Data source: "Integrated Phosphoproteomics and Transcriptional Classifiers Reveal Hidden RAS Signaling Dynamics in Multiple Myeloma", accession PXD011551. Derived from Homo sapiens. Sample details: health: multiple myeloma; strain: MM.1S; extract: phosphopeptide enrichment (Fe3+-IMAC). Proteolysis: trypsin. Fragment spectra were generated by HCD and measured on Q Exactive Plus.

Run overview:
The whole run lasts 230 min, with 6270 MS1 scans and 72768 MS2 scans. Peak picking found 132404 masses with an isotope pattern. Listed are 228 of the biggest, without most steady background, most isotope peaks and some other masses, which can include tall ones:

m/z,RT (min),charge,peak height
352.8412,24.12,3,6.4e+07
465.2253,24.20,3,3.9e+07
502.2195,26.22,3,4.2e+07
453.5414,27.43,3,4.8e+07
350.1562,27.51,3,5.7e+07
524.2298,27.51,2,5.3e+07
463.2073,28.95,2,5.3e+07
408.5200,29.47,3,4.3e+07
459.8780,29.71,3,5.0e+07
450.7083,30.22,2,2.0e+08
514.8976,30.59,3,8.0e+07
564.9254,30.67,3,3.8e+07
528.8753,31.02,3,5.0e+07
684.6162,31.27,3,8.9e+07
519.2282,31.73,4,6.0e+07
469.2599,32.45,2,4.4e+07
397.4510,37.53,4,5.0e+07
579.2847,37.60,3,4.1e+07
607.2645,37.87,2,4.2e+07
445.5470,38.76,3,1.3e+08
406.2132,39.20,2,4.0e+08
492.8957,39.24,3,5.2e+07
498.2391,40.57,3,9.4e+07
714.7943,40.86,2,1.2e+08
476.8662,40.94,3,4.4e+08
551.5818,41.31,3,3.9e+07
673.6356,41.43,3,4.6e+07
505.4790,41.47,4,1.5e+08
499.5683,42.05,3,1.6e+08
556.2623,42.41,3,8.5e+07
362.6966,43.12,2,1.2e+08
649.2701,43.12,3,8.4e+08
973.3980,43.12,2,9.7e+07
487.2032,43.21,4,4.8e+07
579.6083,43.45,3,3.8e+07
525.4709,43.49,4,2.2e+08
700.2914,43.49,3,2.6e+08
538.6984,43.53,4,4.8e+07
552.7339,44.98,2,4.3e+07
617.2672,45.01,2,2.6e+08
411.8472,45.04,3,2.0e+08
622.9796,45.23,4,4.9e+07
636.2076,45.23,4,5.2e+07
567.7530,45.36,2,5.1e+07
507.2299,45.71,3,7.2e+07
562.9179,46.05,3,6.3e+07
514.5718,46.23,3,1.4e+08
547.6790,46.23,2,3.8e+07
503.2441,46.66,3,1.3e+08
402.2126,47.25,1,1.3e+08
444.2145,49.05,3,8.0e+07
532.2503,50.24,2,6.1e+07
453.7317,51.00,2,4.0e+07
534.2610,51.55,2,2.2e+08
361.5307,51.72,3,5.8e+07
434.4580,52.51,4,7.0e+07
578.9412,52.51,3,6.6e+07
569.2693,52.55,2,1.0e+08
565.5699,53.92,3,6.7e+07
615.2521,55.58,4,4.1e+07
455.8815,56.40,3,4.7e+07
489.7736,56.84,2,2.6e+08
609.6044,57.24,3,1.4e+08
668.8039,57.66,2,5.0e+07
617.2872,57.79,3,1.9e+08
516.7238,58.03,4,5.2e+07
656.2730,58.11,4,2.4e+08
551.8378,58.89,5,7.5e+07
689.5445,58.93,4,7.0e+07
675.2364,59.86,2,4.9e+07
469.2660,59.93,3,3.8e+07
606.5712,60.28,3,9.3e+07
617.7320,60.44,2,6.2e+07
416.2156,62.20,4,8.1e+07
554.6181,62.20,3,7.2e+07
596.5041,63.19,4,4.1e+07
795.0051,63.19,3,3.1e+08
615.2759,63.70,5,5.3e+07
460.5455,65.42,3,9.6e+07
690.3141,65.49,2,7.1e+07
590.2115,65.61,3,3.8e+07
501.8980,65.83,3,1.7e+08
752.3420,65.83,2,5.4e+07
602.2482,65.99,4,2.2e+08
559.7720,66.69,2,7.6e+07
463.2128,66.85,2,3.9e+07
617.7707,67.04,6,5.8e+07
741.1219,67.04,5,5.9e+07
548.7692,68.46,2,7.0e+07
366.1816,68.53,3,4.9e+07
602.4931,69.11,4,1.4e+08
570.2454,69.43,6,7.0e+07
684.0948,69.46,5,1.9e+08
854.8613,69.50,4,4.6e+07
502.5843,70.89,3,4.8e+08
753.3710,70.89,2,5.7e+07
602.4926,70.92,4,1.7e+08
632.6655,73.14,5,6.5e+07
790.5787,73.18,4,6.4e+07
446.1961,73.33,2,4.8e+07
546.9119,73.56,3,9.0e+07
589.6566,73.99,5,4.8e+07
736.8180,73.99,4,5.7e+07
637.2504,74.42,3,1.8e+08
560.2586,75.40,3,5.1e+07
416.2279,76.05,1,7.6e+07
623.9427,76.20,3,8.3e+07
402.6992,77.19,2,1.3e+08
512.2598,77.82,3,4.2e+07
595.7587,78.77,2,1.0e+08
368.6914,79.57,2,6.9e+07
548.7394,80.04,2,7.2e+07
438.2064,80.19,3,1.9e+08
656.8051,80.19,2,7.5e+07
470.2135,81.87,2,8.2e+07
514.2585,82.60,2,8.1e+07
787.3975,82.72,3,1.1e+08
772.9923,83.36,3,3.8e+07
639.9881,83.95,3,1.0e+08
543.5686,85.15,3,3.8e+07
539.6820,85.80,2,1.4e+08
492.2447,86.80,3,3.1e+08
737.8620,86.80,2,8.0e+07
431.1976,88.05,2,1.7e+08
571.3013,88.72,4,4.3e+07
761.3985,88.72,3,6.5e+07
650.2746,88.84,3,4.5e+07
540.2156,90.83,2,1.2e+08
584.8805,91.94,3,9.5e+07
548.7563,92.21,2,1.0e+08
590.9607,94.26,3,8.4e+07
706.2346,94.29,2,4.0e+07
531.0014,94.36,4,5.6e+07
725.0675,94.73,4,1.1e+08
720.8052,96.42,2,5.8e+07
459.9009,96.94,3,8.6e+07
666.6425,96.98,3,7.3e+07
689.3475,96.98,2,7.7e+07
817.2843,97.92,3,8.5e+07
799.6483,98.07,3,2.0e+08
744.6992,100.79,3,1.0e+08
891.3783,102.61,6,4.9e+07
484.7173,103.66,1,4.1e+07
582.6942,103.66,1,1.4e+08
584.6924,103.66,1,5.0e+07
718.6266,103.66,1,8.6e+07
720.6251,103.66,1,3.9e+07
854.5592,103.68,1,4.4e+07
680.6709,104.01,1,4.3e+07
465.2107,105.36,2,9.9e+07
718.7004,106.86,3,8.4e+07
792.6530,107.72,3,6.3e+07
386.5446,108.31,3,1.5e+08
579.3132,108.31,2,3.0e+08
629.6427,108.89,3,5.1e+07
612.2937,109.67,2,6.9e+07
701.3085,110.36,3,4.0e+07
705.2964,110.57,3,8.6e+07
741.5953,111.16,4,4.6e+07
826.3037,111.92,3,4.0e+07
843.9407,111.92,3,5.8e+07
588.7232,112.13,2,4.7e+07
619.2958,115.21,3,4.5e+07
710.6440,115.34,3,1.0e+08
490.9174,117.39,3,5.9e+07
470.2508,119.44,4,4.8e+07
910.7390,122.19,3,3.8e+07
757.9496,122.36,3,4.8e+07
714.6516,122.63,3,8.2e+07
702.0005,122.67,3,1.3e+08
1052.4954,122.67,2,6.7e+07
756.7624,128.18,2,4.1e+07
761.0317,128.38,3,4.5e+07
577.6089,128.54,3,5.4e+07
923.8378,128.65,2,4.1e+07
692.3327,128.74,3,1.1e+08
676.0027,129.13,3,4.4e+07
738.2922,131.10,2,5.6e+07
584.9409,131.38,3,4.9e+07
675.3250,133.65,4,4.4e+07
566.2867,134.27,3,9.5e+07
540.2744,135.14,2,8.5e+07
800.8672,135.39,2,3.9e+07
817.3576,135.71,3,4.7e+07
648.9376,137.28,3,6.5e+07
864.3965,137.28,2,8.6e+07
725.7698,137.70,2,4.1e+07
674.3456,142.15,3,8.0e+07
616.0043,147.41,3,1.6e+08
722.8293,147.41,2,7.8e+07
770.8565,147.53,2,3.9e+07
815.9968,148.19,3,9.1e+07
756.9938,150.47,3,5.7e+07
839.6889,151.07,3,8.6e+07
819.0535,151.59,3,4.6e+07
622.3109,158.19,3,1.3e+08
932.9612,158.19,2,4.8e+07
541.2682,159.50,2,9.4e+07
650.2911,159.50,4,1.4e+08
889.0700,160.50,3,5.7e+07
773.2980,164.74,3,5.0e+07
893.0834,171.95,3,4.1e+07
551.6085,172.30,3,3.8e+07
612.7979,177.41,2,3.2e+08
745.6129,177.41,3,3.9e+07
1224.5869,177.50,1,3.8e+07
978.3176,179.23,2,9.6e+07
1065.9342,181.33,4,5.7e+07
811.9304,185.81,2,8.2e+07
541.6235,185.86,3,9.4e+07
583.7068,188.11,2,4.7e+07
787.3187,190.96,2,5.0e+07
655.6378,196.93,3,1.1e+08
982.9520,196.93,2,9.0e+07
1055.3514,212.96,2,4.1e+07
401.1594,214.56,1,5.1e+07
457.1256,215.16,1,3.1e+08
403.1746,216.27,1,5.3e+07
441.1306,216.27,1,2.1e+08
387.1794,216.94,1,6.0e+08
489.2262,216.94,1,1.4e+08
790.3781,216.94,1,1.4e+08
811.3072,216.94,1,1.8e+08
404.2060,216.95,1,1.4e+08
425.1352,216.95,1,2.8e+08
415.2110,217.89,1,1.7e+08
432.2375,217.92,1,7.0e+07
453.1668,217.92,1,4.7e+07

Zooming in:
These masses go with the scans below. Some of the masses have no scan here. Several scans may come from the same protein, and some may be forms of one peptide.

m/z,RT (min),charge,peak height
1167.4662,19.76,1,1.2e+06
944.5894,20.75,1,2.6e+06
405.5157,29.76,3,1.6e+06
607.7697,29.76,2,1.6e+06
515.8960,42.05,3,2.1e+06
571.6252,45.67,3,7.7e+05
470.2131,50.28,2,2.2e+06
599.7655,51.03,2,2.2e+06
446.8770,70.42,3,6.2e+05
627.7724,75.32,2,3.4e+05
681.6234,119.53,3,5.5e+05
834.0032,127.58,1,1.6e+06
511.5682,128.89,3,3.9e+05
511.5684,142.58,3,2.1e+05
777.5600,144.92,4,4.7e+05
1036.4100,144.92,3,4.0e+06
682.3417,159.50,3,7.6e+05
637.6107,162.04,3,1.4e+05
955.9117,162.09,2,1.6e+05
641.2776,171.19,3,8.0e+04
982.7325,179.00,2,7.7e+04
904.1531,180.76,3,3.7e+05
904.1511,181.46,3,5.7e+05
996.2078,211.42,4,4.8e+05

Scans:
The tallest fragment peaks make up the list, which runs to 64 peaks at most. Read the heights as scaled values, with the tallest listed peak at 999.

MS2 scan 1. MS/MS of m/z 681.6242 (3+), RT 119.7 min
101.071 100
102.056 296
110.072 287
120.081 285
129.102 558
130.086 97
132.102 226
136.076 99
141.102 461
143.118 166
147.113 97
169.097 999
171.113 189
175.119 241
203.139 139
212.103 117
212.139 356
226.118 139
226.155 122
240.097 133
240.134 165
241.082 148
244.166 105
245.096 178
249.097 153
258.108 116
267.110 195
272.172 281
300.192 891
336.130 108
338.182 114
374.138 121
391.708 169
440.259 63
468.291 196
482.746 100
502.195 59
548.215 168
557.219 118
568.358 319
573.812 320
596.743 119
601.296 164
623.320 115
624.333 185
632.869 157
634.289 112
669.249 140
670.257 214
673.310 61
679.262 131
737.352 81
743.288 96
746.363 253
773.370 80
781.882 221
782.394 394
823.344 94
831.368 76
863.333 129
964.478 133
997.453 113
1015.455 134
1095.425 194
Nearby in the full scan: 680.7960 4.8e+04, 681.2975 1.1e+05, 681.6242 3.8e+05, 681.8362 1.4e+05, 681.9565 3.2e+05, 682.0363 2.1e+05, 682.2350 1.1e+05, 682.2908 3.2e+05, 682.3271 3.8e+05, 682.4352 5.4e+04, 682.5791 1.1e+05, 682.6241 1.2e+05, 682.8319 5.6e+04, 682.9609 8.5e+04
Proposed sequence: EHS[Phospho]PRPAEEPM[Oxidation]EQEPAL
Certainty: very likely
Peak annotations: 132.102 y1+, 203.139 y2+, 300.192 y3+, 267.110 b2+, 557.219 b9++, 679.262 b11++, 249.097 b2-H2O+, 336.130 b3-H3PO4+, 669.249 b5-H2O+, 1015.455 b9-H3PO4+, 1095.425 b9-H2O+, 548.215 b9-H2O++, 596.743 b10-H2O++, 670.257 b11-H2O++, 823.344 b14-H3PO4++, 863.333 b14-H2O++, 102.056 a1+, 374.138 internal-EPM[Oxidation], 502.195 internal-PM[Oxidation]EQ, 101.071 imm(Q), 110.072 imm(H)

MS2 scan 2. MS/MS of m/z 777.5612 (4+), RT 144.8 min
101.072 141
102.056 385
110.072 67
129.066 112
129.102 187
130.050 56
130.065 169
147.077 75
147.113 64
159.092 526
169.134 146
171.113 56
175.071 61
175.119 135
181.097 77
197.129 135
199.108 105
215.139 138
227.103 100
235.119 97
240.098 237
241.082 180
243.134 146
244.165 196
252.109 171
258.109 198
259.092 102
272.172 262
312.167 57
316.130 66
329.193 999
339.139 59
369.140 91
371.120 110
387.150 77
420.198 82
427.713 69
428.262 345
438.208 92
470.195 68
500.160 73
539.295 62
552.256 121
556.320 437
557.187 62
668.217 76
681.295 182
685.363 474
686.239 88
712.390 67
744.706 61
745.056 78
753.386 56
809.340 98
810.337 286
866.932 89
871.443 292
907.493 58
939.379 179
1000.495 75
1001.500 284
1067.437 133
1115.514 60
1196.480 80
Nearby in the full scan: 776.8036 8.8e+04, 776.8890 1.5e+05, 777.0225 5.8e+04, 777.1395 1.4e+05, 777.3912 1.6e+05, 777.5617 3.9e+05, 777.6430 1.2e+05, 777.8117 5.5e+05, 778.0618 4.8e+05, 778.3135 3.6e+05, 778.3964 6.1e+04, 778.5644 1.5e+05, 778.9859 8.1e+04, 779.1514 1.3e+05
Proposed sequence: NHSVNEEEQEEQGEGS[Phospho]EDEWEQVGPR
Certainty: near certain
Peak annotations: 175.119 y1+, 272.172 y2+, 329.193 y3+, 428.262 y4+, 556.320 y5+, 685.363 y6+, 871.443 y7+, 1000.495 y8+, 1115.514 y9+, 252.109 b2+, 339.139 b3+, 438.208 b4+, 552.256 b5+, 681.295 b6+, 810.337 b7+, 939.379 b8+, 470.195 b8++, 1067.437 b9+, 1196.480 b10+, 312.167 y3-NH3+, 539.295 y5-NH3+, 427.713 y7-NH3++, 420.198 b4-H2O+, 240.098 internal-EQ-H2O, 241.082 internal-EE-H2O, 258.109 internal-EQ, 259.092 internal-EE, 316.130 internal-EW, 369.140 internal-EEQ-H2O, 387.150 internal-EEQ, 101.072 imm(Q), 102.056 imm(E), 110.072 imm(H), 159.092 imm(W)

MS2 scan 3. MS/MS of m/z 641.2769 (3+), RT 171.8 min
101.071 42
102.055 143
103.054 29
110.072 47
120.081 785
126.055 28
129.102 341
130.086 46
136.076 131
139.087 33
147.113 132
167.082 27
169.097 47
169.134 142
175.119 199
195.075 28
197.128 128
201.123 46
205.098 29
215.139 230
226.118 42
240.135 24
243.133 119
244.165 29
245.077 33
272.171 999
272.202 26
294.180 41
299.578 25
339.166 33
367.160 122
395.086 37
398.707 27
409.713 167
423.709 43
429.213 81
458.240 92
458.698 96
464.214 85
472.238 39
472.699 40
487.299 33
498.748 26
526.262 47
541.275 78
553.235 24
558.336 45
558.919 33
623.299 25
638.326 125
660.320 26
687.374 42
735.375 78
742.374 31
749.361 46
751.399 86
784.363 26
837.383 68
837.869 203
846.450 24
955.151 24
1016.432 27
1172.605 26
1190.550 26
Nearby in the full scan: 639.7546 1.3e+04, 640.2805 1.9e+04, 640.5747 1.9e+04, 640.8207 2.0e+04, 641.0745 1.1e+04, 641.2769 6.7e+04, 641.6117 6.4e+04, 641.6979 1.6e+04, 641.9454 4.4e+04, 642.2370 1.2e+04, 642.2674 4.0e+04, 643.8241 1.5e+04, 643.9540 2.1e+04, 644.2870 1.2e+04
Proposed sequence: LEPVYS[Phospho]PPGS[Phospho]PPPGDPR
Certainty: very likely
Peak annotations: 175.119 y1+, 272.171 y2+, 541.275 y5+, 638.326 y6+, 735.375 y7+, 243.133 b2+, 215.139 a2+, 367.160 internal-PPGD, 464.214 internal-PPPGD, 102.055 imm(E), 136.076 imm(Y)

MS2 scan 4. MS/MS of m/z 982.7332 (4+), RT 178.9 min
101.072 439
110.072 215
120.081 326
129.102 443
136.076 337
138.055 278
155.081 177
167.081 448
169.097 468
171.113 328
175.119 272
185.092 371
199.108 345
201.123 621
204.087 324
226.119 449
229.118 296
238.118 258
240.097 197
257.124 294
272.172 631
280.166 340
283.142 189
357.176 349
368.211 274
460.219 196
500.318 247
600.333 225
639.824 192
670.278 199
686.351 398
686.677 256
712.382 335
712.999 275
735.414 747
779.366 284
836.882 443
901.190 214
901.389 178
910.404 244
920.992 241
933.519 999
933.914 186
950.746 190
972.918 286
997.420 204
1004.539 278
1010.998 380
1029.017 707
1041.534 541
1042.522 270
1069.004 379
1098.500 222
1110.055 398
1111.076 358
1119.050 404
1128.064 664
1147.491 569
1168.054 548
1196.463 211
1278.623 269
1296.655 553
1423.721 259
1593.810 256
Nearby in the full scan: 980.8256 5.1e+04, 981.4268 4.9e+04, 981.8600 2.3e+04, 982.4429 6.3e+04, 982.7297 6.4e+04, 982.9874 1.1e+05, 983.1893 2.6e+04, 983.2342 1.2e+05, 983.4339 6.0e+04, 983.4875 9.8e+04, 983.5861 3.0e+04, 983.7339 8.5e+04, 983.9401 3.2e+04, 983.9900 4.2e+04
Proposed sequence: DLQQSIAREPSAPSIPTPAYQSS[Phospho]PAGGHAPTPPTPAPR
Certainty: long shot
Next best: DLQQSIAREPSAPSIPT[Phospho]PAYQSSPAGGHAPTPPTPAPR (long shot); DLQQSIAREPSAPS[Phospho]IPTPAYQSSPAGGHAPTPPTPAPR (long shot); DLQQSIAREPSAPSIPTPAY[Phospho]QSSPAGGHAPTPPTPAPR (long shot)
The peaks do not settle the modification site.
Peak annotations, assuming the first: 175.119 y1+, 272.172 y2+, 735.414 y7+, 368.211 y7++, 933.519 y9+, 712.382 y15++, 1069.004 y21++, 712.999 y21+++, 1168.054 y23++, 229.118 b2+, 357.176 b3+, 1041.534 b9+, 1296.655 b12+, 1593.810 b15+, 1119.050 y23-H3PO4++, 639.824 b12-H2O++, 201.123 a2+, 167.081 internal-PS-H2O, 169.097 internal-AP, 171.113 internal-PT-CO, 185.092 internal-PS, 199.108 internal-PT, 226.119 internal-PAG, 257.124 internal-QQ, 283.142 internal-PAGG, 460.219 internal-PAYQ, 101.072 imm(Q), 110.072 imm(H), 136.076 imm(Y)

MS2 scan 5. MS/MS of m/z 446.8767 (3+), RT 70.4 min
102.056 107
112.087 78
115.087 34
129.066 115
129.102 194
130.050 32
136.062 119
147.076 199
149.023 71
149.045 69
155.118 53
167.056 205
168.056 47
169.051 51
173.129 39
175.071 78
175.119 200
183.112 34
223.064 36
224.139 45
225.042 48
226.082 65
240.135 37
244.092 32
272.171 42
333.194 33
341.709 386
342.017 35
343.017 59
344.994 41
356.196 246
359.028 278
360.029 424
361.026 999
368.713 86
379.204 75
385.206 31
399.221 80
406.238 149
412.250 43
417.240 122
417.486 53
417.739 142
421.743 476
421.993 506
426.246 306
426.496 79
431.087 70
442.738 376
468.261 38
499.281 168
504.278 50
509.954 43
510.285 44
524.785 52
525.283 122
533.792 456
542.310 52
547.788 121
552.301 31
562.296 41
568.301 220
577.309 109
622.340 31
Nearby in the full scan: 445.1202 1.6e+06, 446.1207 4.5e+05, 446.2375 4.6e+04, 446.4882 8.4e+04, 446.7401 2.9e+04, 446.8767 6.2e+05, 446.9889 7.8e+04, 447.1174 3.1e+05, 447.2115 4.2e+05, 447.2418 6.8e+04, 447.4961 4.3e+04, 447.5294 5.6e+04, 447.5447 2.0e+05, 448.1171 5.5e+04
Proposed sequence: SSS[Phospho]LSDLTHRR
Certainty: near certain
Peak annotations: 175.119 y1+, 341.709 y5++, 399.221 y6++, 442.738 y7++, 499.281 y8++, 175.071 b2+, 552.301 y4-NH3+, 333.194 y5-NH3++, 533.792 y9-H3PO4++, 577.309 y10-H3PO4++, 244.092 b3-H3PO4+, 147.076 a2+, 112.087 imm(R-NH3)

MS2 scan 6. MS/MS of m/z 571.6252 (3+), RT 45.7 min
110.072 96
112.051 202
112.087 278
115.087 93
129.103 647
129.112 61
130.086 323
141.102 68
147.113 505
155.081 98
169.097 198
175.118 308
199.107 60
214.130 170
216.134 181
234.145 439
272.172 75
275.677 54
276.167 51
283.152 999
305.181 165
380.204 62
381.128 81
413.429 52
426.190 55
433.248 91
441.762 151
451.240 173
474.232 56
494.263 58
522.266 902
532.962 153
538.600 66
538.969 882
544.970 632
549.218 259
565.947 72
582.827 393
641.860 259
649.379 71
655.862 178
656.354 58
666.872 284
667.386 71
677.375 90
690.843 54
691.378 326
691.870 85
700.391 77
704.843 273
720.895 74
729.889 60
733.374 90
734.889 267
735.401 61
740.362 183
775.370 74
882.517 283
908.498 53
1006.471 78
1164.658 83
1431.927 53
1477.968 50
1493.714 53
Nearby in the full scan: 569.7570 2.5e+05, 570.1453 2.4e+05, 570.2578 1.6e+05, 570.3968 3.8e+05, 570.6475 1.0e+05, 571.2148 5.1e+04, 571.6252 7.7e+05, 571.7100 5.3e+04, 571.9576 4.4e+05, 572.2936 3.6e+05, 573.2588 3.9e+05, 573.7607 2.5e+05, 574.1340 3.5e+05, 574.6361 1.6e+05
Proposed sequence: RGS[Phospho]PAPANPGRAPVASK
Certainty: near certain
Peak annotations: 147.113 y1+, 234.145 y2+, 305.181 y3+, 882.517 y9+, 441.762 y9++, 1164.658 y12+, 582.827 y12++, 666.872 y14++, 214.130 b2+, 381.128 b3+, 549.218 b5+, 704.843 b14++, 740.362 b15++, 129.103 y1-H2O+, 130.086 y1-NH3+, 216.134 y2-H2O+, 433.248 y9-NH3++, 729.889 y16-H3PO4++, 283.152 b3-H3PO4+, 380.204 b4-H3PO4+, 451.240 b5-H3PO4+, 733.374 b8-H3PO4+, 655.862 b14-H3PO4++, 691.378 b15-H3PO4++, 734.889 b16-H3PO4++, 775.370 b16-NH3++, 129.112 a1+, 538.969 precursor-H3PO4+++, 565.947 precursor-NH3+++, 141.102 internal-PA-CO, 155.081 internal-PG, 169.097 internal-PA, 112.087 imm(R-NH3)

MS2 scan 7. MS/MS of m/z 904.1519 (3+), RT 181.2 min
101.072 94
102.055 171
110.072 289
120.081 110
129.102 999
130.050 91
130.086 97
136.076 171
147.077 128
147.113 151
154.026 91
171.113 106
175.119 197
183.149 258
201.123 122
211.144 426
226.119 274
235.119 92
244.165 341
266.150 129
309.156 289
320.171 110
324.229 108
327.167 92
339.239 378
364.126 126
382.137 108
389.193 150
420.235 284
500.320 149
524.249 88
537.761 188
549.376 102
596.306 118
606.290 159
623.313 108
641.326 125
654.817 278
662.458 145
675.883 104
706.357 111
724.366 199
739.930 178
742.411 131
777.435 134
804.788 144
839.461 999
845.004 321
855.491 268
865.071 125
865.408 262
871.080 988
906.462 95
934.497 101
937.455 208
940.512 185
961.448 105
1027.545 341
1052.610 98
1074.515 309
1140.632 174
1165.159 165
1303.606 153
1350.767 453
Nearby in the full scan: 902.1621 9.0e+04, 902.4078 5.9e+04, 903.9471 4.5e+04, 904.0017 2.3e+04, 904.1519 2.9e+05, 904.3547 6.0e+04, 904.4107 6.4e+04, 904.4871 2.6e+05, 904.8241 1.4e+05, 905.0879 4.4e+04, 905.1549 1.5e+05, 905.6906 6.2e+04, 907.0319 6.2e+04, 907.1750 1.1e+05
Proposed sequence: IST[Phospho]PQTNTVPIKPLISTPPVSSQPK
Certainty: very likely
Next best: IS[Phospho]TPQTNTVPIKPLISTPPVSSQPK (long shot)
The peaks do not settle the modification site.
Peak annotations, assuming the first: 147.113 y1+, 244.165 y2+, 742.411 y7+, 839.461 y8+, 420.235 y8++, 940.512 y9+, 1027.545 y10+, 1140.632 y11+, 1350.767 y13+, 675.883 y13++, 739.930 y14++, 845.004 y16++, 1052.610 y20++, 1165.159 y22++, 201.123 b2+, 382.137 b3+, 129.102 y1-H2O+, 130.086 y1-NH3+, 364.126 b3-H2O+, 724.366 b7-H3PO4+, 309.156 internal-PQT-H2O, 324.229 internal-PLI, 327.167 internal-PQT, 339.239 internal-PIK, 549.376 internal-PIKPL, 596.306 internal-PPVSSQ, 641.326 internal-PQTNTV, 662.458 internal-PIKPLI, 101.072 imm(Q)

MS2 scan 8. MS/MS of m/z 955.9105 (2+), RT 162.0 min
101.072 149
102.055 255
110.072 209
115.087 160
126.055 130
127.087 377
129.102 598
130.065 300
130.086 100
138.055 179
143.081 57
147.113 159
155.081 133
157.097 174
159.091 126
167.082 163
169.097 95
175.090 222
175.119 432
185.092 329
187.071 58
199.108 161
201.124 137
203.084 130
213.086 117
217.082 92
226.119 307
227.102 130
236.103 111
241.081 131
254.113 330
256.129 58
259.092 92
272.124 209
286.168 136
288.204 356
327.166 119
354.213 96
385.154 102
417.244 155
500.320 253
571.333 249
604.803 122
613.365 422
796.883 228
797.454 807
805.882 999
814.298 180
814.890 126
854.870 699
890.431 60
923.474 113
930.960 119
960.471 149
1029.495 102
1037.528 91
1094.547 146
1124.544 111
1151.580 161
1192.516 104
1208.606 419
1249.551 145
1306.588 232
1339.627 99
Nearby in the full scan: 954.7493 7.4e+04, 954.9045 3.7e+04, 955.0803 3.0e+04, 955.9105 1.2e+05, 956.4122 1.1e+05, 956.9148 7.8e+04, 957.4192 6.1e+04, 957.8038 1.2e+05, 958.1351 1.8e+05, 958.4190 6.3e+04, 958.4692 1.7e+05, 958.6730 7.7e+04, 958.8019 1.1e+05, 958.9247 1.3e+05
Proposed sequence: AMPSSMGGGGGGS[Phospho]PSPVELR
Certainty: near certain
Peak annotations: 175.119 y1+, 288.204 y2+, 417.244 y3+, 613.365 y5+, 797.454 y7+, 1192.516 y12+, 1249.551 y13+, 1306.588 y14+, 854.870 y18++, 203.084 b2+, 1037.528 y11-H3PO4+, 1094.547 y12-H3PO4+, 1151.580 y13-H3PO4+, 1208.606 y14-H3PO4+, 604.803 y14-H3PO4++, 1339.627 y15-H3PO4+, 805.882 y18-H3PO4++, 175.090 a2+, 157.097 internal-PS-CO, 167.082 internal-PS-H2O, 185.092 internal-PS, 254.113 internal-PSS-H2O, 272.124 internal-PSS, 102.055 imm(E)

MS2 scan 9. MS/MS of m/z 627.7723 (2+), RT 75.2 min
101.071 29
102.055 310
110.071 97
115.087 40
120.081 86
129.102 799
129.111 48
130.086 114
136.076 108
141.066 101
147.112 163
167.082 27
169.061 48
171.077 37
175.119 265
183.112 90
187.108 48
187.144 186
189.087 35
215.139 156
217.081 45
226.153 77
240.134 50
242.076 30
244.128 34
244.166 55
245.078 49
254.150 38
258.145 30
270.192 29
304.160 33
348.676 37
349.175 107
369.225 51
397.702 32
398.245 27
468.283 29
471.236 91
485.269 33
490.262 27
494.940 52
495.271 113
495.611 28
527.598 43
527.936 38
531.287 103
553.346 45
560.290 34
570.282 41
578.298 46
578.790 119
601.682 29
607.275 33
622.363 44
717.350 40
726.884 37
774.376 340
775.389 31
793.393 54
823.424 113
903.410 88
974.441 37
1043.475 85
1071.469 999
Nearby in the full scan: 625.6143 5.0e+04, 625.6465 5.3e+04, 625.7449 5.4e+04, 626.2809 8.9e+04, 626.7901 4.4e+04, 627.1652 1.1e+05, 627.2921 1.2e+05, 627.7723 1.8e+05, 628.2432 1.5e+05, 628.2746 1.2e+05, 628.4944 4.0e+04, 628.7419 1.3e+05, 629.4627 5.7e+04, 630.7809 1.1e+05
Proposed sequence: IS[Phospho]AEGGEQVER
Certainty: near certain
Peak annotations: 175.119 y1+, 304.160 y2+, 531.287 y4+, 717.350 y6+, 774.376 y7+, 903.410 y8+, 974.441 y9+, 1043.475 y10-H3PO4+, 183.112 b2-H3PO4+, 254.150 b3-H3PO4+, 578.790 precursor-H3PO4++, 101.071 imm(Q), 102.055 imm(E), 129.111 imm(R)

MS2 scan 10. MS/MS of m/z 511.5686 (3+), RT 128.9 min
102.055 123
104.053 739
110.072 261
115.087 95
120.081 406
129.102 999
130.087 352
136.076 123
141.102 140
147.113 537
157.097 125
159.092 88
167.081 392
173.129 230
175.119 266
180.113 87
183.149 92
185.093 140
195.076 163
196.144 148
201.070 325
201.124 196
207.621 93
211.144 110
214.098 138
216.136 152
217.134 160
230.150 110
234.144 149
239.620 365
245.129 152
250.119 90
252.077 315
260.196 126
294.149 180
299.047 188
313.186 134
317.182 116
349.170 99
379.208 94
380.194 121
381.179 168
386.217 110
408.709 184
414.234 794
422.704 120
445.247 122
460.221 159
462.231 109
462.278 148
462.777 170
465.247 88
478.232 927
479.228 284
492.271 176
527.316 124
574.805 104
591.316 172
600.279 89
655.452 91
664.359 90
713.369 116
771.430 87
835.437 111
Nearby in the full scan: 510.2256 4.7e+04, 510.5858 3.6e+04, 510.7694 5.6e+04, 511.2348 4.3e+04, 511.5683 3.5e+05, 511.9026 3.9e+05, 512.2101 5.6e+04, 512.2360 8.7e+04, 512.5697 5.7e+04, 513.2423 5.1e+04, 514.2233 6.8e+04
Proposed sequence: MS[Phospho]PSKSPFLPSM[Oxidation]K
Certainty: very likely
Next best: MSPSKS[Phospho]PFLPSM[Oxidation]K (long shot)
The peaks do not settle the modification site.
Peak annotations, assuming the first: 147.113 y1+, 294.149 y2+, 381.179 y3+, 478.232 y4+, 239.620 y4++, 591.316 y5+, 835.437 y7+, 299.047 b2+, 129.102 y1-H2O+, 130.087 y1-NH3+, 230.150 y2-CH4SO+, 317.182 y3-CH4SO+, 414.234 y4-CH4SO+, 460.221 y4-H2O+, 207.621 y4-CH4SO++, 527.316 y5-CH4SO+, 201.070 b2-H3PO4+, 600.279 b6-H3PO4+, 349.170 b7-H3PO4++, 422.704 b8-H3PO4++, 313.186 internal-PSK, 445.247 internal-SPFL, 104.053 imm(M), 120.081 imm(F)

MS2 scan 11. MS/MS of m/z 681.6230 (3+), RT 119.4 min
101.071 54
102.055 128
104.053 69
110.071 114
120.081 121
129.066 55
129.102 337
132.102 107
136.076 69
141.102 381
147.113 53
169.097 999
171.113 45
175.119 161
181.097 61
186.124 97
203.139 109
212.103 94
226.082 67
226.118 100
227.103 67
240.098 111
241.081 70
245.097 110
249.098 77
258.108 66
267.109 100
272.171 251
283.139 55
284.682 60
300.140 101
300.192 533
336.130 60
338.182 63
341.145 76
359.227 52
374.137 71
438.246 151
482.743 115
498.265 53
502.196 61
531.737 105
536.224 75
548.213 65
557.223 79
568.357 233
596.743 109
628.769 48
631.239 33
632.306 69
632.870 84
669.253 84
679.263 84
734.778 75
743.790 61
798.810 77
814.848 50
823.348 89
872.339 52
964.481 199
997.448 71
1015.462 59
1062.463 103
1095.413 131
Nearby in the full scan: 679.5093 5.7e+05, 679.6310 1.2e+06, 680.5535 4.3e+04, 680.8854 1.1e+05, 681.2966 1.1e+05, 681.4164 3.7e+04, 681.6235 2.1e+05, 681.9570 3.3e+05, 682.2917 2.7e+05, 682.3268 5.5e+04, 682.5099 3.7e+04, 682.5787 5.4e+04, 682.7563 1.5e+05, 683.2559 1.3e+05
Same precursor as scan 1 and at about the same time. Shared peaks include that scan's b2+, b9++, b11++, y1+, y2+ and y3+.
Proposed sequence: EHS[Phospho]PRPAEEPM[Oxidation]EQEPAL
Certainty: near certain
Peak annotations: 132.102 y1+, 203.139 y2+, 300.192 y3+, 267.109 b2+, 557.223 b9++, 679.263 b11++, 743.790 b12++, 872.339 b14++, 249.098 b2-H2O+, 336.130 b3-H3PO4+, 669.253 b5-H2O+, 1015.462 b9-H3PO4+, 548.213 b9-H2O++, 596.743 b10-H2O++, 734.778 b12-H2O++, 798.810 b13-H2O++, 823.348 b14-H3PO4++, 102.055 a1+, 374.137 internal-EPM[Oxidation], 502.196 internal-PM[Oxidation]EQ, 631.239 internal-PM[Oxidation]EQE, 101.071 imm(Q), 104.053 imm(M), 110.071 imm(H)

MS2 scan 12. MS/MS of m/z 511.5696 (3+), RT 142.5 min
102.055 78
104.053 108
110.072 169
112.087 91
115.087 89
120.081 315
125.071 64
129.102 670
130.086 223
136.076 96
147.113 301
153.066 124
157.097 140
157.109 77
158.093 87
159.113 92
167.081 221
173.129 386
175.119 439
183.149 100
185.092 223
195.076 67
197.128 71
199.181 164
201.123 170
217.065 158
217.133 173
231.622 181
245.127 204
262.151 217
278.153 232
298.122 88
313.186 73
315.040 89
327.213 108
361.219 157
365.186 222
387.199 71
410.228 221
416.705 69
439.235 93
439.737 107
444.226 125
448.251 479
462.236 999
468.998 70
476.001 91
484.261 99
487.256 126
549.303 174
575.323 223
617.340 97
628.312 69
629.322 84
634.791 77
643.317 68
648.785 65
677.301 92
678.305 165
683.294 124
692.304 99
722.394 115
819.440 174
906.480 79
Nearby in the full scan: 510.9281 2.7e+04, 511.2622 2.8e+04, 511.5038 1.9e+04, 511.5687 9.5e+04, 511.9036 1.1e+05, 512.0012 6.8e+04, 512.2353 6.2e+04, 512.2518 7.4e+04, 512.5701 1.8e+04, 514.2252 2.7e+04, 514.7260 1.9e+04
Proposed sequence: M[Oxidation]S[Phospho]PSKSPFLPSMK
Certainty: very likely
Peak annotations: 147.113 y1+, 278.153 y2+, 365.186 y3+, 462.236 y4+, 231.622 y4++, 575.323 y5+, 722.394 y6+, 819.440 y7+, 410.228 y7++, 906.480 y8+, 315.040 b2+, 129.102 y1-H2O+, 130.086 y1-NH3+, 444.226 y4-H2O+, 217.065 b2-H3PO4+, 313.186 internal-PSK, 104.053 imm(M), 120.081 imm(F)

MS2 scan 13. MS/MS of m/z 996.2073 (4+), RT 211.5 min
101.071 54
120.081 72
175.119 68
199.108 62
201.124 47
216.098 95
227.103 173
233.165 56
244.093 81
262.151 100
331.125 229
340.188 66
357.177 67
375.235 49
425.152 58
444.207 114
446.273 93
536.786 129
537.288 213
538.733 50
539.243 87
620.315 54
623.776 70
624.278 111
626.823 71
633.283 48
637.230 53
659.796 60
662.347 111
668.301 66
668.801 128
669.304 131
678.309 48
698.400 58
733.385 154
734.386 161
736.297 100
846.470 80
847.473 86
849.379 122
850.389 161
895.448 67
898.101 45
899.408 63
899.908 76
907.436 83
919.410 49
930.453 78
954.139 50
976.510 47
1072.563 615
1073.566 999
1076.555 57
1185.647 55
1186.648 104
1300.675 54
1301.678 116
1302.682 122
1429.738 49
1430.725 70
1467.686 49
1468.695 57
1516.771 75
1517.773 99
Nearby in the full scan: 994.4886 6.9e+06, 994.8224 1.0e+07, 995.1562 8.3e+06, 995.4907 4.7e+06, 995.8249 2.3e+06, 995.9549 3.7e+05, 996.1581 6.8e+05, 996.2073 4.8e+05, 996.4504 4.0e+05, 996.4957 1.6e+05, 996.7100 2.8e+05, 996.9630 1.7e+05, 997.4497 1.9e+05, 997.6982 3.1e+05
Proposed sequence: unidentified

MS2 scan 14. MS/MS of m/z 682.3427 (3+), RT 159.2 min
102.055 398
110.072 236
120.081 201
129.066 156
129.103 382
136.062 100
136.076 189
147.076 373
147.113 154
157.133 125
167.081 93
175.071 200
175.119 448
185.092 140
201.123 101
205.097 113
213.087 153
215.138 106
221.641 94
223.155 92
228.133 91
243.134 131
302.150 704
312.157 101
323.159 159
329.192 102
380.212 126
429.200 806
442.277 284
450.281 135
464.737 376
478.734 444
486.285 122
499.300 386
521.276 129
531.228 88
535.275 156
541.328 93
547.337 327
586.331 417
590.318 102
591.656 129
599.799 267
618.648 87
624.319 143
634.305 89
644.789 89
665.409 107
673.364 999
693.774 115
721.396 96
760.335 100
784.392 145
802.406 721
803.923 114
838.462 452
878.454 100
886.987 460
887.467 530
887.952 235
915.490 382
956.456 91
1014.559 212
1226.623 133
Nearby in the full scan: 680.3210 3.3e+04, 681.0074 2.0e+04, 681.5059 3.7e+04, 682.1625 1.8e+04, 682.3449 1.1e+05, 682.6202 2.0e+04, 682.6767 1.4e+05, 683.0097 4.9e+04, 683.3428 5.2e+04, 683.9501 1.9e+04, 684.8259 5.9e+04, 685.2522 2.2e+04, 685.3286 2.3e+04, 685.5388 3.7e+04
Proposed sequence: SSPPLRT[Phospho]PDVLESSGPAVR
Certainty: near certain
Peak annotations: 175.119 y1+, 442.277 y4+, 221.641 y4++, 499.300 y5+, 586.331 y6+, 673.364 y7+, 802.406 y8+, 915.490 y9+, 1014.559 y10+, 624.319 y17+++, 175.071 b2+, 784.392 y8-H2O+, 838.462 y16-H3PO4++, 886.987 y17-H3PO4++, 721.396 b7-H3PO4+, 147.076 a2+, 312.157 internal-PDV, 760.335 internal-PLRT[Phospho]PD, 102.055 imm(E)

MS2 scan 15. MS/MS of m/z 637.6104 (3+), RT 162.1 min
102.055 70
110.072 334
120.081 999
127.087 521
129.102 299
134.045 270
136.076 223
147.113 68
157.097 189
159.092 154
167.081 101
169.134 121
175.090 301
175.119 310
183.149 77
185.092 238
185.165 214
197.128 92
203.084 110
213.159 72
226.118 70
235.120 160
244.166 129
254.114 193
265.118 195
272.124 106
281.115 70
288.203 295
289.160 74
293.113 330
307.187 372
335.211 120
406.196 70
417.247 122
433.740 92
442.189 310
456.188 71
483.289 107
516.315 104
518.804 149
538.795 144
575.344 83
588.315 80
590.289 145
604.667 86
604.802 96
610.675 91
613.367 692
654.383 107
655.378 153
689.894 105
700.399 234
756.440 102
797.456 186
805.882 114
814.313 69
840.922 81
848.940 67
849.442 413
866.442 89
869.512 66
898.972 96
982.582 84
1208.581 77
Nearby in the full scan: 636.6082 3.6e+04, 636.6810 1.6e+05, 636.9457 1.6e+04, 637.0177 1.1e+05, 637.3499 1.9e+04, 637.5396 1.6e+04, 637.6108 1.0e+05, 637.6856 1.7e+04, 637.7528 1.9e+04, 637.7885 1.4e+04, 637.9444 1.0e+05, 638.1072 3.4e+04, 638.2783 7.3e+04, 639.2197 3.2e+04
The same neutral mass as scan 8, in a different charge state and at about the same time. Recurring here: that scan's b2+, y1+, y2+, y3+, y5+ and y7+.
Proposed sequence: AMPSSMGGGGGGS[Phospho]PSPVELR
Certainty: near certain
Peak annotations: 175.119 y1+, 288.203 y2+, 417.247 y3+, 516.315 y4+, 613.367 y5+, 307.187 y5++, 700.399 y6+, 797.456 y7+, 203.084 b2+, 433.740 y8-H3PO4++, 604.802 y14-H3PO4++, 805.882 y18-H3PO4++, 456.188 b5-H2O+, 175.090 a2+, 254.114 internal-PSS-H2O, 272.124 internal-PSS, 102.055 imm(E)

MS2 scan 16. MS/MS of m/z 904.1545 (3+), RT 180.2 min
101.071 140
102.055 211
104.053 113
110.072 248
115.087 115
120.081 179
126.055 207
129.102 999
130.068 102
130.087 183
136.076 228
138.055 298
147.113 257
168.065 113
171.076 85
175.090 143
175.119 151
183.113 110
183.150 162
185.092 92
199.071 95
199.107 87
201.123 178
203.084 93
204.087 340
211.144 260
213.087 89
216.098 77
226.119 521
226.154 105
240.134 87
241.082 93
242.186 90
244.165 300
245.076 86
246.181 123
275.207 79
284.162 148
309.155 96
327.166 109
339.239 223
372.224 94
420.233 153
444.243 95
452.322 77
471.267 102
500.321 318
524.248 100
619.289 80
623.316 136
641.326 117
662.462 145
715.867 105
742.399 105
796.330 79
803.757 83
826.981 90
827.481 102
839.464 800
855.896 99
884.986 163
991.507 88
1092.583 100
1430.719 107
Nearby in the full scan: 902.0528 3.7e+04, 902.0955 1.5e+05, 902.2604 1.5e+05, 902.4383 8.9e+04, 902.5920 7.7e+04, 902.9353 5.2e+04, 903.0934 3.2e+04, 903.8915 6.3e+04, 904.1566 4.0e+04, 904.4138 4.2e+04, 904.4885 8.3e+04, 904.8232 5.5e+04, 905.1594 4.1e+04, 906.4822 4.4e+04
Same precursor as scan 7. A modification may sit on another residue here, which would move the fragments between the two sites. Recurring here: that scan's b2+, y1+, y2+, y7+, y8+ and y8++.
Proposed sequence: ISTPQTNTVPIKPLIS[Phospho]TPPVSSQPK
Certainty: toss-up
Next best: ISTPQTNTVPIKPLIST[Phospho]PPVSSQPK (long shot)
The peaks do not settle the modification site.
Peak annotations, assuming the first: 147.113 y1+, 244.165 y2+, 372.224 y3+, 742.399 y7+, 839.464 y8+, 420.233 y8++, 1430.719 y13+, 715.867 y13++, 884.986 y16++, 1092.583 y20++, 803.757 y22+++, 201.123 b2+, 129.102 y1-H2O+, 130.087 y1-NH3+, 226.154 y2-H2O+, 183.113 b2-H2O+, 284.162 b3-H2O+, 309.155 internal-TPQ-H2O, 327.166 internal-TPQ, 339.239 internal-PIK, 452.322 internal-IKPL, 641.326 internal-PQTNTV, 662.462 internal-PIKPLI, 101.071 imm(Q)

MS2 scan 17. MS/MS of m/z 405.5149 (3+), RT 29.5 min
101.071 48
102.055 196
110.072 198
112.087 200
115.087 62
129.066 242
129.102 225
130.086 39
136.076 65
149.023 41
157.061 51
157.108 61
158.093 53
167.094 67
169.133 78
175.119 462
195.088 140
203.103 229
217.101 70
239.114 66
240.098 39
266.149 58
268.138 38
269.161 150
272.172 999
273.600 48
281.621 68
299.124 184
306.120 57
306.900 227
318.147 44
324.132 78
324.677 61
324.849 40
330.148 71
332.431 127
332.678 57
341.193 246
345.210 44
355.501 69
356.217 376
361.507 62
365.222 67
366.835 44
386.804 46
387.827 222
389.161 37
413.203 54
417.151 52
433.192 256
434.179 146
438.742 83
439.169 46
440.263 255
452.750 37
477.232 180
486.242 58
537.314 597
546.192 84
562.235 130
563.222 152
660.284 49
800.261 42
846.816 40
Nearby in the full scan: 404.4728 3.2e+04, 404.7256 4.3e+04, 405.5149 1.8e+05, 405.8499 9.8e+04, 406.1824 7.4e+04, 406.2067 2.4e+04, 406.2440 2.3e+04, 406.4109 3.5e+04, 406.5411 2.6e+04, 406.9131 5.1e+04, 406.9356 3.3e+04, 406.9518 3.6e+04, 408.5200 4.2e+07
Proposed sequence: QQGHEPVS[Phospho]PR
Certainty: near certain
Peak annotations: 175.119 y1+, 272.172 y2+, 439.169 y3+, 318.147 y5++, 157.108 y1-H2O+, 158.093 y1-NH3+, 341.193 y3-H3PO4+, 440.263 y4-H3PO4+, 537.314 y5-H3PO4+, 269.161 y5-H3PO4++, 239.114 b2-H2O+, 240.098 b2-NH3+, 433.192 b4-H2O+, 434.179 b4-NH3+, 217.101 b4-H2O++, 562.235 b5-H2O+, 563.222 b5-NH3+, 281.621 b5-H2O++, 660.284 b6-NH3+, 330.148 b6-H2O++, 101.071 a1+, 167.094 internal-GH-CO, 195.088 internal-GH, 306.120 internal-GHE-H2O, 324.132 internal-GHE, 102.055 imm(E), 110.072 imm(H), 112.087 imm(R-NH3)

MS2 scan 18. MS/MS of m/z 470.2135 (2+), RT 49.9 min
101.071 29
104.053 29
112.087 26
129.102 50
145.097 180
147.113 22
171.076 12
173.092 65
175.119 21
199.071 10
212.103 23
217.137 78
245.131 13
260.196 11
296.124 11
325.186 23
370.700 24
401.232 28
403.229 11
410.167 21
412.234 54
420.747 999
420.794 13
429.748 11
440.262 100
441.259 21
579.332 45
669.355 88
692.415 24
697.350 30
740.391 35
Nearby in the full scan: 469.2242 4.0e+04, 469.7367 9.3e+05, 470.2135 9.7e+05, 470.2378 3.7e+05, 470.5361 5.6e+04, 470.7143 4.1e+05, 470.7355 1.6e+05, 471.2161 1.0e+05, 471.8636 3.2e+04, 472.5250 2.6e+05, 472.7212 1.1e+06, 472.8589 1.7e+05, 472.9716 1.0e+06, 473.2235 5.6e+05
Proposed sequence: TAS[Phospho]EPNLK
Certainty: near certain
Peak annotations: 147.113 y1+, 260.196 y2+, 173.092 b2+, 129.102 y1-H2O+, 669.355 y6-H3PO4+, 740.391 y7-H3PO4+, 370.700 y7-H3PO4++, 145.097 a2+, 325.186 internal-PNL

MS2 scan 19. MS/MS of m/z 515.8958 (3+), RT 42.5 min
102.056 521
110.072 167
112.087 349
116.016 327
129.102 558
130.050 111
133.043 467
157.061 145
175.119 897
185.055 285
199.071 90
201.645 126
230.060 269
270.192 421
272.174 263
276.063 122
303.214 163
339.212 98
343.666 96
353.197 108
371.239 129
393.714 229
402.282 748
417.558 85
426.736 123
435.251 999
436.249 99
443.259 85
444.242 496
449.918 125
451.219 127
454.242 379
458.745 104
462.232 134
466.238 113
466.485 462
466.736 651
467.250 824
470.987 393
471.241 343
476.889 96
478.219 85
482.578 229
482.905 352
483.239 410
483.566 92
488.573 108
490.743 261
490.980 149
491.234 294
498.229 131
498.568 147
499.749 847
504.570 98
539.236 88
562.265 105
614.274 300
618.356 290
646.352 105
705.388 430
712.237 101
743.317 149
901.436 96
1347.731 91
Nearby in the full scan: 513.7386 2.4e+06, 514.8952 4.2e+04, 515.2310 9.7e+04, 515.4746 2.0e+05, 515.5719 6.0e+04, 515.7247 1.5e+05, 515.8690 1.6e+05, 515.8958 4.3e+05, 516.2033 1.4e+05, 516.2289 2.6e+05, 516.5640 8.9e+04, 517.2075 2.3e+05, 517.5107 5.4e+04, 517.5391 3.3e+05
Proposed sequence: RLS[Phospho]DC[Carbamidomethyl]ESTDVKR
Certainty: near certain
Peak annotations: 175.119 y1+, 303.214 y2+, 402.282 y3+, 201.645 y3++, 618.356 y5+, 705.388 y6+, 353.197 y6++, 270.192 b2+, 339.212 b3-H3PO4+, 454.242 b4-H3PO4+, 614.274 b5-H3PO4+, 743.317 b6-H3PO4+, 483.239 precursor-H3PO4+++, 444.242 internal-TDVK, 102.056 imm(E), 112.087 imm(R-NH3), 133.043 imm(C(cam))

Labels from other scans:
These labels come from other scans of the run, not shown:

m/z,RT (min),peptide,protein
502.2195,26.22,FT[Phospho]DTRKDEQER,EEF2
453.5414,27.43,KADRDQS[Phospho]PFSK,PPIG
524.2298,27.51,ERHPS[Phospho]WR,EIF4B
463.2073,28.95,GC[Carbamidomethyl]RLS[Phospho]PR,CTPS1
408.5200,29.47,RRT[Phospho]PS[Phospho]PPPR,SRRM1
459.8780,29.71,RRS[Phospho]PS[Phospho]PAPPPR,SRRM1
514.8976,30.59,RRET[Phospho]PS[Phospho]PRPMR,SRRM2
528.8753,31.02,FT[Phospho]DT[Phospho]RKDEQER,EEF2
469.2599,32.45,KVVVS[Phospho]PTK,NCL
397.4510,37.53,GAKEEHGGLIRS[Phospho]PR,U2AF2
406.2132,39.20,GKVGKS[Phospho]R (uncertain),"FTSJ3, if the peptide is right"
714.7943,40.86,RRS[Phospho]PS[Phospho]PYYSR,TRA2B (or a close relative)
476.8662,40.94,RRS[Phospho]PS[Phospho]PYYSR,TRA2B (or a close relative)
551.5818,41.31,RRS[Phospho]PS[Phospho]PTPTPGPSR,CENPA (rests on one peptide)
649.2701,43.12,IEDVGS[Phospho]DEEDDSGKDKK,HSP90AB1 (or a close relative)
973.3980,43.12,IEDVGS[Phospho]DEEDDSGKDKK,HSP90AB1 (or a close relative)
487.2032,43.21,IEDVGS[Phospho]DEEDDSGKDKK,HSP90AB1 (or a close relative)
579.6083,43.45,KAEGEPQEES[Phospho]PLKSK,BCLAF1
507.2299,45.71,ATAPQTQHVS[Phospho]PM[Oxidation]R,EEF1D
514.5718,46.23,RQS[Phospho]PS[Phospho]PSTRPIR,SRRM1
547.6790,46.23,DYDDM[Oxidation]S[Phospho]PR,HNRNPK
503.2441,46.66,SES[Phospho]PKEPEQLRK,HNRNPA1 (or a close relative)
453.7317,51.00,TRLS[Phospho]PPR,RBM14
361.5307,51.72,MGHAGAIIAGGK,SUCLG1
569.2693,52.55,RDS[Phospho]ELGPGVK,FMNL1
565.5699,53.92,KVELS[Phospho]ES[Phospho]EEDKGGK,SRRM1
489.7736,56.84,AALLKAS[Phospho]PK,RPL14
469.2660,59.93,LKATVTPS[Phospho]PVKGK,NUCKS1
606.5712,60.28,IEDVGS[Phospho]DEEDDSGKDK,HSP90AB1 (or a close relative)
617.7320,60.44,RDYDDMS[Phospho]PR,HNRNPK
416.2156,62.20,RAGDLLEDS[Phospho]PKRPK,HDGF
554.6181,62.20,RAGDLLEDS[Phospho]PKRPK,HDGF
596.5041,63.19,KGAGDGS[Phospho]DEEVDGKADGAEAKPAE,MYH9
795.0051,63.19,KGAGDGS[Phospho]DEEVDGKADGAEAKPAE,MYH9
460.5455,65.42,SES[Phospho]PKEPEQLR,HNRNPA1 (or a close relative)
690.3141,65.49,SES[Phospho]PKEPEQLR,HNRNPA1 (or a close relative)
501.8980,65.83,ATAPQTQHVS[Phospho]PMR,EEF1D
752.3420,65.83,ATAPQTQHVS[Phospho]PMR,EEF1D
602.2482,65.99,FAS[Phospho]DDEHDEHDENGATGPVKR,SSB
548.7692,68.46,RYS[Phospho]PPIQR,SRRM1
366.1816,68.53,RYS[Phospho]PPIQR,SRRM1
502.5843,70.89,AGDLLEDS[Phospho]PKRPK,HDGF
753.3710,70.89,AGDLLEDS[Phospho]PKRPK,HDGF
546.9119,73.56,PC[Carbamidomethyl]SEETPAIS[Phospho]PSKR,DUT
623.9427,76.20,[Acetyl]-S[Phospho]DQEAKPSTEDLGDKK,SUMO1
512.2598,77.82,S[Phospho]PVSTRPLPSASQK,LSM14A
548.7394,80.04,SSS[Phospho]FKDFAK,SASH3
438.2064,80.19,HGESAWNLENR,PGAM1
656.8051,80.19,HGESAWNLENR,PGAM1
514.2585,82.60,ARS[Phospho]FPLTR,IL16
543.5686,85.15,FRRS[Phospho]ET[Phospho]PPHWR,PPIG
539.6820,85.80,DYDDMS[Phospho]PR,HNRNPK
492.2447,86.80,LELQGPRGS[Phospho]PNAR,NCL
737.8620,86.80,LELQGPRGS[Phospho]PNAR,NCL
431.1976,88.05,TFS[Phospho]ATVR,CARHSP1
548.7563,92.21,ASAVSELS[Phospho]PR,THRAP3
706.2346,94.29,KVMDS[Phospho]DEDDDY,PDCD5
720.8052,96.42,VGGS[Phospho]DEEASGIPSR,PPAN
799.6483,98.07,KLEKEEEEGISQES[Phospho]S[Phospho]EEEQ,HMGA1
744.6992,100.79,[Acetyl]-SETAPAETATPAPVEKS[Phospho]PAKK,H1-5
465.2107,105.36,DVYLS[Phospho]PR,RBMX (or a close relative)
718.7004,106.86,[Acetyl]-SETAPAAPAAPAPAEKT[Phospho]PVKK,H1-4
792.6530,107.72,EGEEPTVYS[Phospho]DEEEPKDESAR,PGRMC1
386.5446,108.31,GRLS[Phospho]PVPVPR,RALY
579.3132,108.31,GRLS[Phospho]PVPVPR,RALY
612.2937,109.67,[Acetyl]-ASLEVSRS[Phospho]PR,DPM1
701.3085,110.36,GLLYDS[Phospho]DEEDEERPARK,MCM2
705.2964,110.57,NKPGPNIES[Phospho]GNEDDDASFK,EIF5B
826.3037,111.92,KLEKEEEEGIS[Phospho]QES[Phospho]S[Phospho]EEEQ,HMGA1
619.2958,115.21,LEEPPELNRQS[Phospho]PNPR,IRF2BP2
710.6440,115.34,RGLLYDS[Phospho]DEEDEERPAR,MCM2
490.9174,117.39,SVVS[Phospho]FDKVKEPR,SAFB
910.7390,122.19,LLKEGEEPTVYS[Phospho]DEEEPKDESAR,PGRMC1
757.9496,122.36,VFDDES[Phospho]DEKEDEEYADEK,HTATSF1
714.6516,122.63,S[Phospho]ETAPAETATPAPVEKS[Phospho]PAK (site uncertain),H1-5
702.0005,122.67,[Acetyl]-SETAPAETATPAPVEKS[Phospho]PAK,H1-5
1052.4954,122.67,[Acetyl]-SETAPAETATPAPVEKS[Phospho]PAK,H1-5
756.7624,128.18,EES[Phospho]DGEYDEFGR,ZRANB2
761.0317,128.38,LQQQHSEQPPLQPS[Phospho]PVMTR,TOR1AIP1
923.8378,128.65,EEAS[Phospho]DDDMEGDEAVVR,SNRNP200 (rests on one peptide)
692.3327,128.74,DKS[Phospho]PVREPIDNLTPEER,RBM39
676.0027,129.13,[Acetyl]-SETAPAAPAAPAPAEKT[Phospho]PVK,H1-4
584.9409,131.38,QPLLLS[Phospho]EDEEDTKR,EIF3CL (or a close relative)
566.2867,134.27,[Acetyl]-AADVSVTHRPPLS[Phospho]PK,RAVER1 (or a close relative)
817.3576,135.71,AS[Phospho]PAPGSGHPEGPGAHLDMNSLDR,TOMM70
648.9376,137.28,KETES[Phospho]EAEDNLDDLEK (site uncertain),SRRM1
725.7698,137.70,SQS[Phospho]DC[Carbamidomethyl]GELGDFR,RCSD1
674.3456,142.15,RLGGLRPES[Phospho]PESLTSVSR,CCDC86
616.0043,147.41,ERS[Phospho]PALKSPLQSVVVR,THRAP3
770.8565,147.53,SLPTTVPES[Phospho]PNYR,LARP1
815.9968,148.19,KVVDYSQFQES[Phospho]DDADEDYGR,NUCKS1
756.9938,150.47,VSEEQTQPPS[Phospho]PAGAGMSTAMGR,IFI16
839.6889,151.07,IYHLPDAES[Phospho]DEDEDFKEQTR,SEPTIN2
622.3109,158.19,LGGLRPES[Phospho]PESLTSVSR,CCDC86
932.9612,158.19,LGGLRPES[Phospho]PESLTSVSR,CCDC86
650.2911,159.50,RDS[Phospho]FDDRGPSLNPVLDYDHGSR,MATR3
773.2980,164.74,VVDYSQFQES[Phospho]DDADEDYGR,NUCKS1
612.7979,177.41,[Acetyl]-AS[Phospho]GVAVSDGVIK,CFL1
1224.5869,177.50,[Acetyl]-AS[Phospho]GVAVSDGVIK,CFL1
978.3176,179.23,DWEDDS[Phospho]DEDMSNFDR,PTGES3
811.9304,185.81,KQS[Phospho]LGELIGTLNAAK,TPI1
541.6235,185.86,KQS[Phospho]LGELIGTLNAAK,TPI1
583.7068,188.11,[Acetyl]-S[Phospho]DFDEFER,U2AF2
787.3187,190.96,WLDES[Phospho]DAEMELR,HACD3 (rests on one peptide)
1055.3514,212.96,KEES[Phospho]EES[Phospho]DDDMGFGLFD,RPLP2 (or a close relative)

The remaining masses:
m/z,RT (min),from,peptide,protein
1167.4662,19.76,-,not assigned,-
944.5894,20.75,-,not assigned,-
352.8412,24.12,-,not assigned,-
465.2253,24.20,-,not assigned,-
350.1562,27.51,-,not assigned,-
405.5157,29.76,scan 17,QQGHEPVS[Phospho]PR,WAC
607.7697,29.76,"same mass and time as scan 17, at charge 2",QQGHEPVS[Phospho]PR,WAC
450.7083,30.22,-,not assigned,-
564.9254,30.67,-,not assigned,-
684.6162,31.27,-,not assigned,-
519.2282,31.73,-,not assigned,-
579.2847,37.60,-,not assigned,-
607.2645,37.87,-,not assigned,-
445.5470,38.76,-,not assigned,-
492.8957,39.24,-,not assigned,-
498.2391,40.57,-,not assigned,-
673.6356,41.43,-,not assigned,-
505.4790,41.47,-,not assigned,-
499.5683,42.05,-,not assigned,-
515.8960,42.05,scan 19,RLS[Phospho]DC[Carbamidomethyl]ESTDVKR,SETX
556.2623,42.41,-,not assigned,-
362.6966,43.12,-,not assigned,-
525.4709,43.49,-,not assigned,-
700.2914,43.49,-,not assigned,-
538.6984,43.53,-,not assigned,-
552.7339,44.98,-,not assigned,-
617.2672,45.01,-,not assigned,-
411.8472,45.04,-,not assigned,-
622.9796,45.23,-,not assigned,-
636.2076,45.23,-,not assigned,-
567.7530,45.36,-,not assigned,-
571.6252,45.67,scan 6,RGS[Phospho]PAPANPGRAPVASK,RPS6KA4
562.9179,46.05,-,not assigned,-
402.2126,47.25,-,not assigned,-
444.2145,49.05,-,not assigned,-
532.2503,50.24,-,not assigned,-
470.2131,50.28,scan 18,TAS[Phospho]EPNLK,HDAC5 (or a close relative)
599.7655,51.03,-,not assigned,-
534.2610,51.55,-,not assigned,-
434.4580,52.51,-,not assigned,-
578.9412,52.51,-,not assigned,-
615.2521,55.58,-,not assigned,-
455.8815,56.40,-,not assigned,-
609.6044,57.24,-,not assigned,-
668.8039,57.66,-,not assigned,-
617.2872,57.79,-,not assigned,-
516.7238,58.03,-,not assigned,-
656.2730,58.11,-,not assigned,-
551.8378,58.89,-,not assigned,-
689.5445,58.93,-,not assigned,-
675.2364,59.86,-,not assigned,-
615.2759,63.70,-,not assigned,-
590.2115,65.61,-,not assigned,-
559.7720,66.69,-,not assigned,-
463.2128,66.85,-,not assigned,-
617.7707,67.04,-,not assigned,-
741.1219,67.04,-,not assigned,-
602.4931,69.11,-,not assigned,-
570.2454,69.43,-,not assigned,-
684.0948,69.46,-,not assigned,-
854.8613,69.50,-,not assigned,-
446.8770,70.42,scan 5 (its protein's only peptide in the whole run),SSS[Phospho]LSDLTHRR,EEIG1 (rests on one peptide)
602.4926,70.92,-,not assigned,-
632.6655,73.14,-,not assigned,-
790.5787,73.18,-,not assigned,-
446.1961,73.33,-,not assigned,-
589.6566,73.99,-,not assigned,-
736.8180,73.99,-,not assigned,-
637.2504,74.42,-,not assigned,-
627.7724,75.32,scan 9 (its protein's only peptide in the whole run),IS[Phospho]AEGGEQVER,APOL2 (rests on one peptide)
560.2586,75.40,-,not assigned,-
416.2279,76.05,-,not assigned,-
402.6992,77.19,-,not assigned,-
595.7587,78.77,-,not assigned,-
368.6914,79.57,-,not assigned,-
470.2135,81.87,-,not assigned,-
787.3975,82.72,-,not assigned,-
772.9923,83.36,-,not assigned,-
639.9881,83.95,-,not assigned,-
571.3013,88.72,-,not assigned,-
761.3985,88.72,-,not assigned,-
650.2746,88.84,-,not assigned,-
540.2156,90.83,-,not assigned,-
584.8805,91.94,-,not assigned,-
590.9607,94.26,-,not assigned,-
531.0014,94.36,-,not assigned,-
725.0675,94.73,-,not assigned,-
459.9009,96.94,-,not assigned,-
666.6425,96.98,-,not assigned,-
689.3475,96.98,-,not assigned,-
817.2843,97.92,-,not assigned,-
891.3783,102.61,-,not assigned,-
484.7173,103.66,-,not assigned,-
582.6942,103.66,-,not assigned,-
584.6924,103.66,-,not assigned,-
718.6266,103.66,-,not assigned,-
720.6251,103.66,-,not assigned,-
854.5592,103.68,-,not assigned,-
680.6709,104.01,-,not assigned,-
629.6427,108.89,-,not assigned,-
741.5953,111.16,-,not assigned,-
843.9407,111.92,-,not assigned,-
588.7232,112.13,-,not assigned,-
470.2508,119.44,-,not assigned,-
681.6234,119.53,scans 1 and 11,EHS[Phospho]PRPAEEPM[Oxidation]EQEPAL,HDAC5
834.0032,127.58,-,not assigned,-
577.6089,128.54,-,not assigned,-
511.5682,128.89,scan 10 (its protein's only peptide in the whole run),MS[Phospho]PSKSPFLPSM[Oxidation]K (site uncertain),ARID1B (rests on one peptide)
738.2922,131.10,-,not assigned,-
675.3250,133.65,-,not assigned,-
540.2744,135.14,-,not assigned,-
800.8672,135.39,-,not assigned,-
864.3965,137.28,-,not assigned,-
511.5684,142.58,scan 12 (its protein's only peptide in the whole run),M[Oxidation]S[Phospho]PSKSPFLPSMK,ARID1B (rests on one peptide)
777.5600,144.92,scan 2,NHSVNEEEQEEQGEGS[Phospho]EDEWEQVGPR,USP10
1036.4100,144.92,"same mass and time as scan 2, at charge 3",NHSVNEEEQEEQGEGS[Phospho]EDEWEQVGPR,USP10
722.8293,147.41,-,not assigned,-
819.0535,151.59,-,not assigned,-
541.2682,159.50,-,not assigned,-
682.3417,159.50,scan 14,SSPPLRT[Phospho]PDVLESSGPAVR,RPS6KA4
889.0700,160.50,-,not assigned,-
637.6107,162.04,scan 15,AMPSSMGGGGGGS[Phospho]PSPVELR,HDAC5
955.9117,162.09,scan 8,AMPSSMGGGGGGS[Phospho]PSPVELR,HDAC5
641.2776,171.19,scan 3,LEPVYS[Phospho]PPGS[Phospho]PPPGDPR,RPS6KA4
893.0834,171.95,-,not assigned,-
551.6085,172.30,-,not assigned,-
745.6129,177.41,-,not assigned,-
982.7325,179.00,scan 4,DLQQSIAREPSAPSIPTPAYQSS[Phospho]PAGGHAPTPPTPAPR (only a guess),"PDCD6IP, if the peptide is right"
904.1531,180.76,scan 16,ISTPQTNTVPIKPLIS[Phospho]TPPVSSQPK (site uncertain),WAC
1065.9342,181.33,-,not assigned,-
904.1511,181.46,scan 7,IST[Phospho]PQTNTVPIKPLISTPPVSSQPK (site uncertain),WAC
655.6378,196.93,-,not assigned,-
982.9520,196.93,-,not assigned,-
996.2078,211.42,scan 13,not assigned,-
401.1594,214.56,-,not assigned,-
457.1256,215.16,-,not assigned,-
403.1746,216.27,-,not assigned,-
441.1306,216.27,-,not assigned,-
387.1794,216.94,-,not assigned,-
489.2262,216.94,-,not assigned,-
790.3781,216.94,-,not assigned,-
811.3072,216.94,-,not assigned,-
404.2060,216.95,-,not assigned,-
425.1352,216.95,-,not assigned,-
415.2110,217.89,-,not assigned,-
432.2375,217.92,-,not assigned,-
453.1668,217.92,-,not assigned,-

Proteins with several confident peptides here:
- Scans 1, 8, 11, 15 and 18: 3 peptides of Histone deacetylase 5 (HDAC5, Q9UQL6). These scans cover residues 41-60, 257-264 and 1106-1122 of its 1122 residues. 1 of the peptides could also come from a close relative.
- Scans 3, 6 and 14: 3 peptides of Ribosomal protein S6 kinase alpha-4 (RPS6KA4, O75676). These scans cover residues 338-354, 681-699 and 743-759 of its 772 residues.
- Scans 7, 16 and 17: 2 peptides of WW domain-containing adapter protein with coiled-coil (WAC, Q9BTA9). These scans cover residues 455-479 and 504-513 of its 647 residues.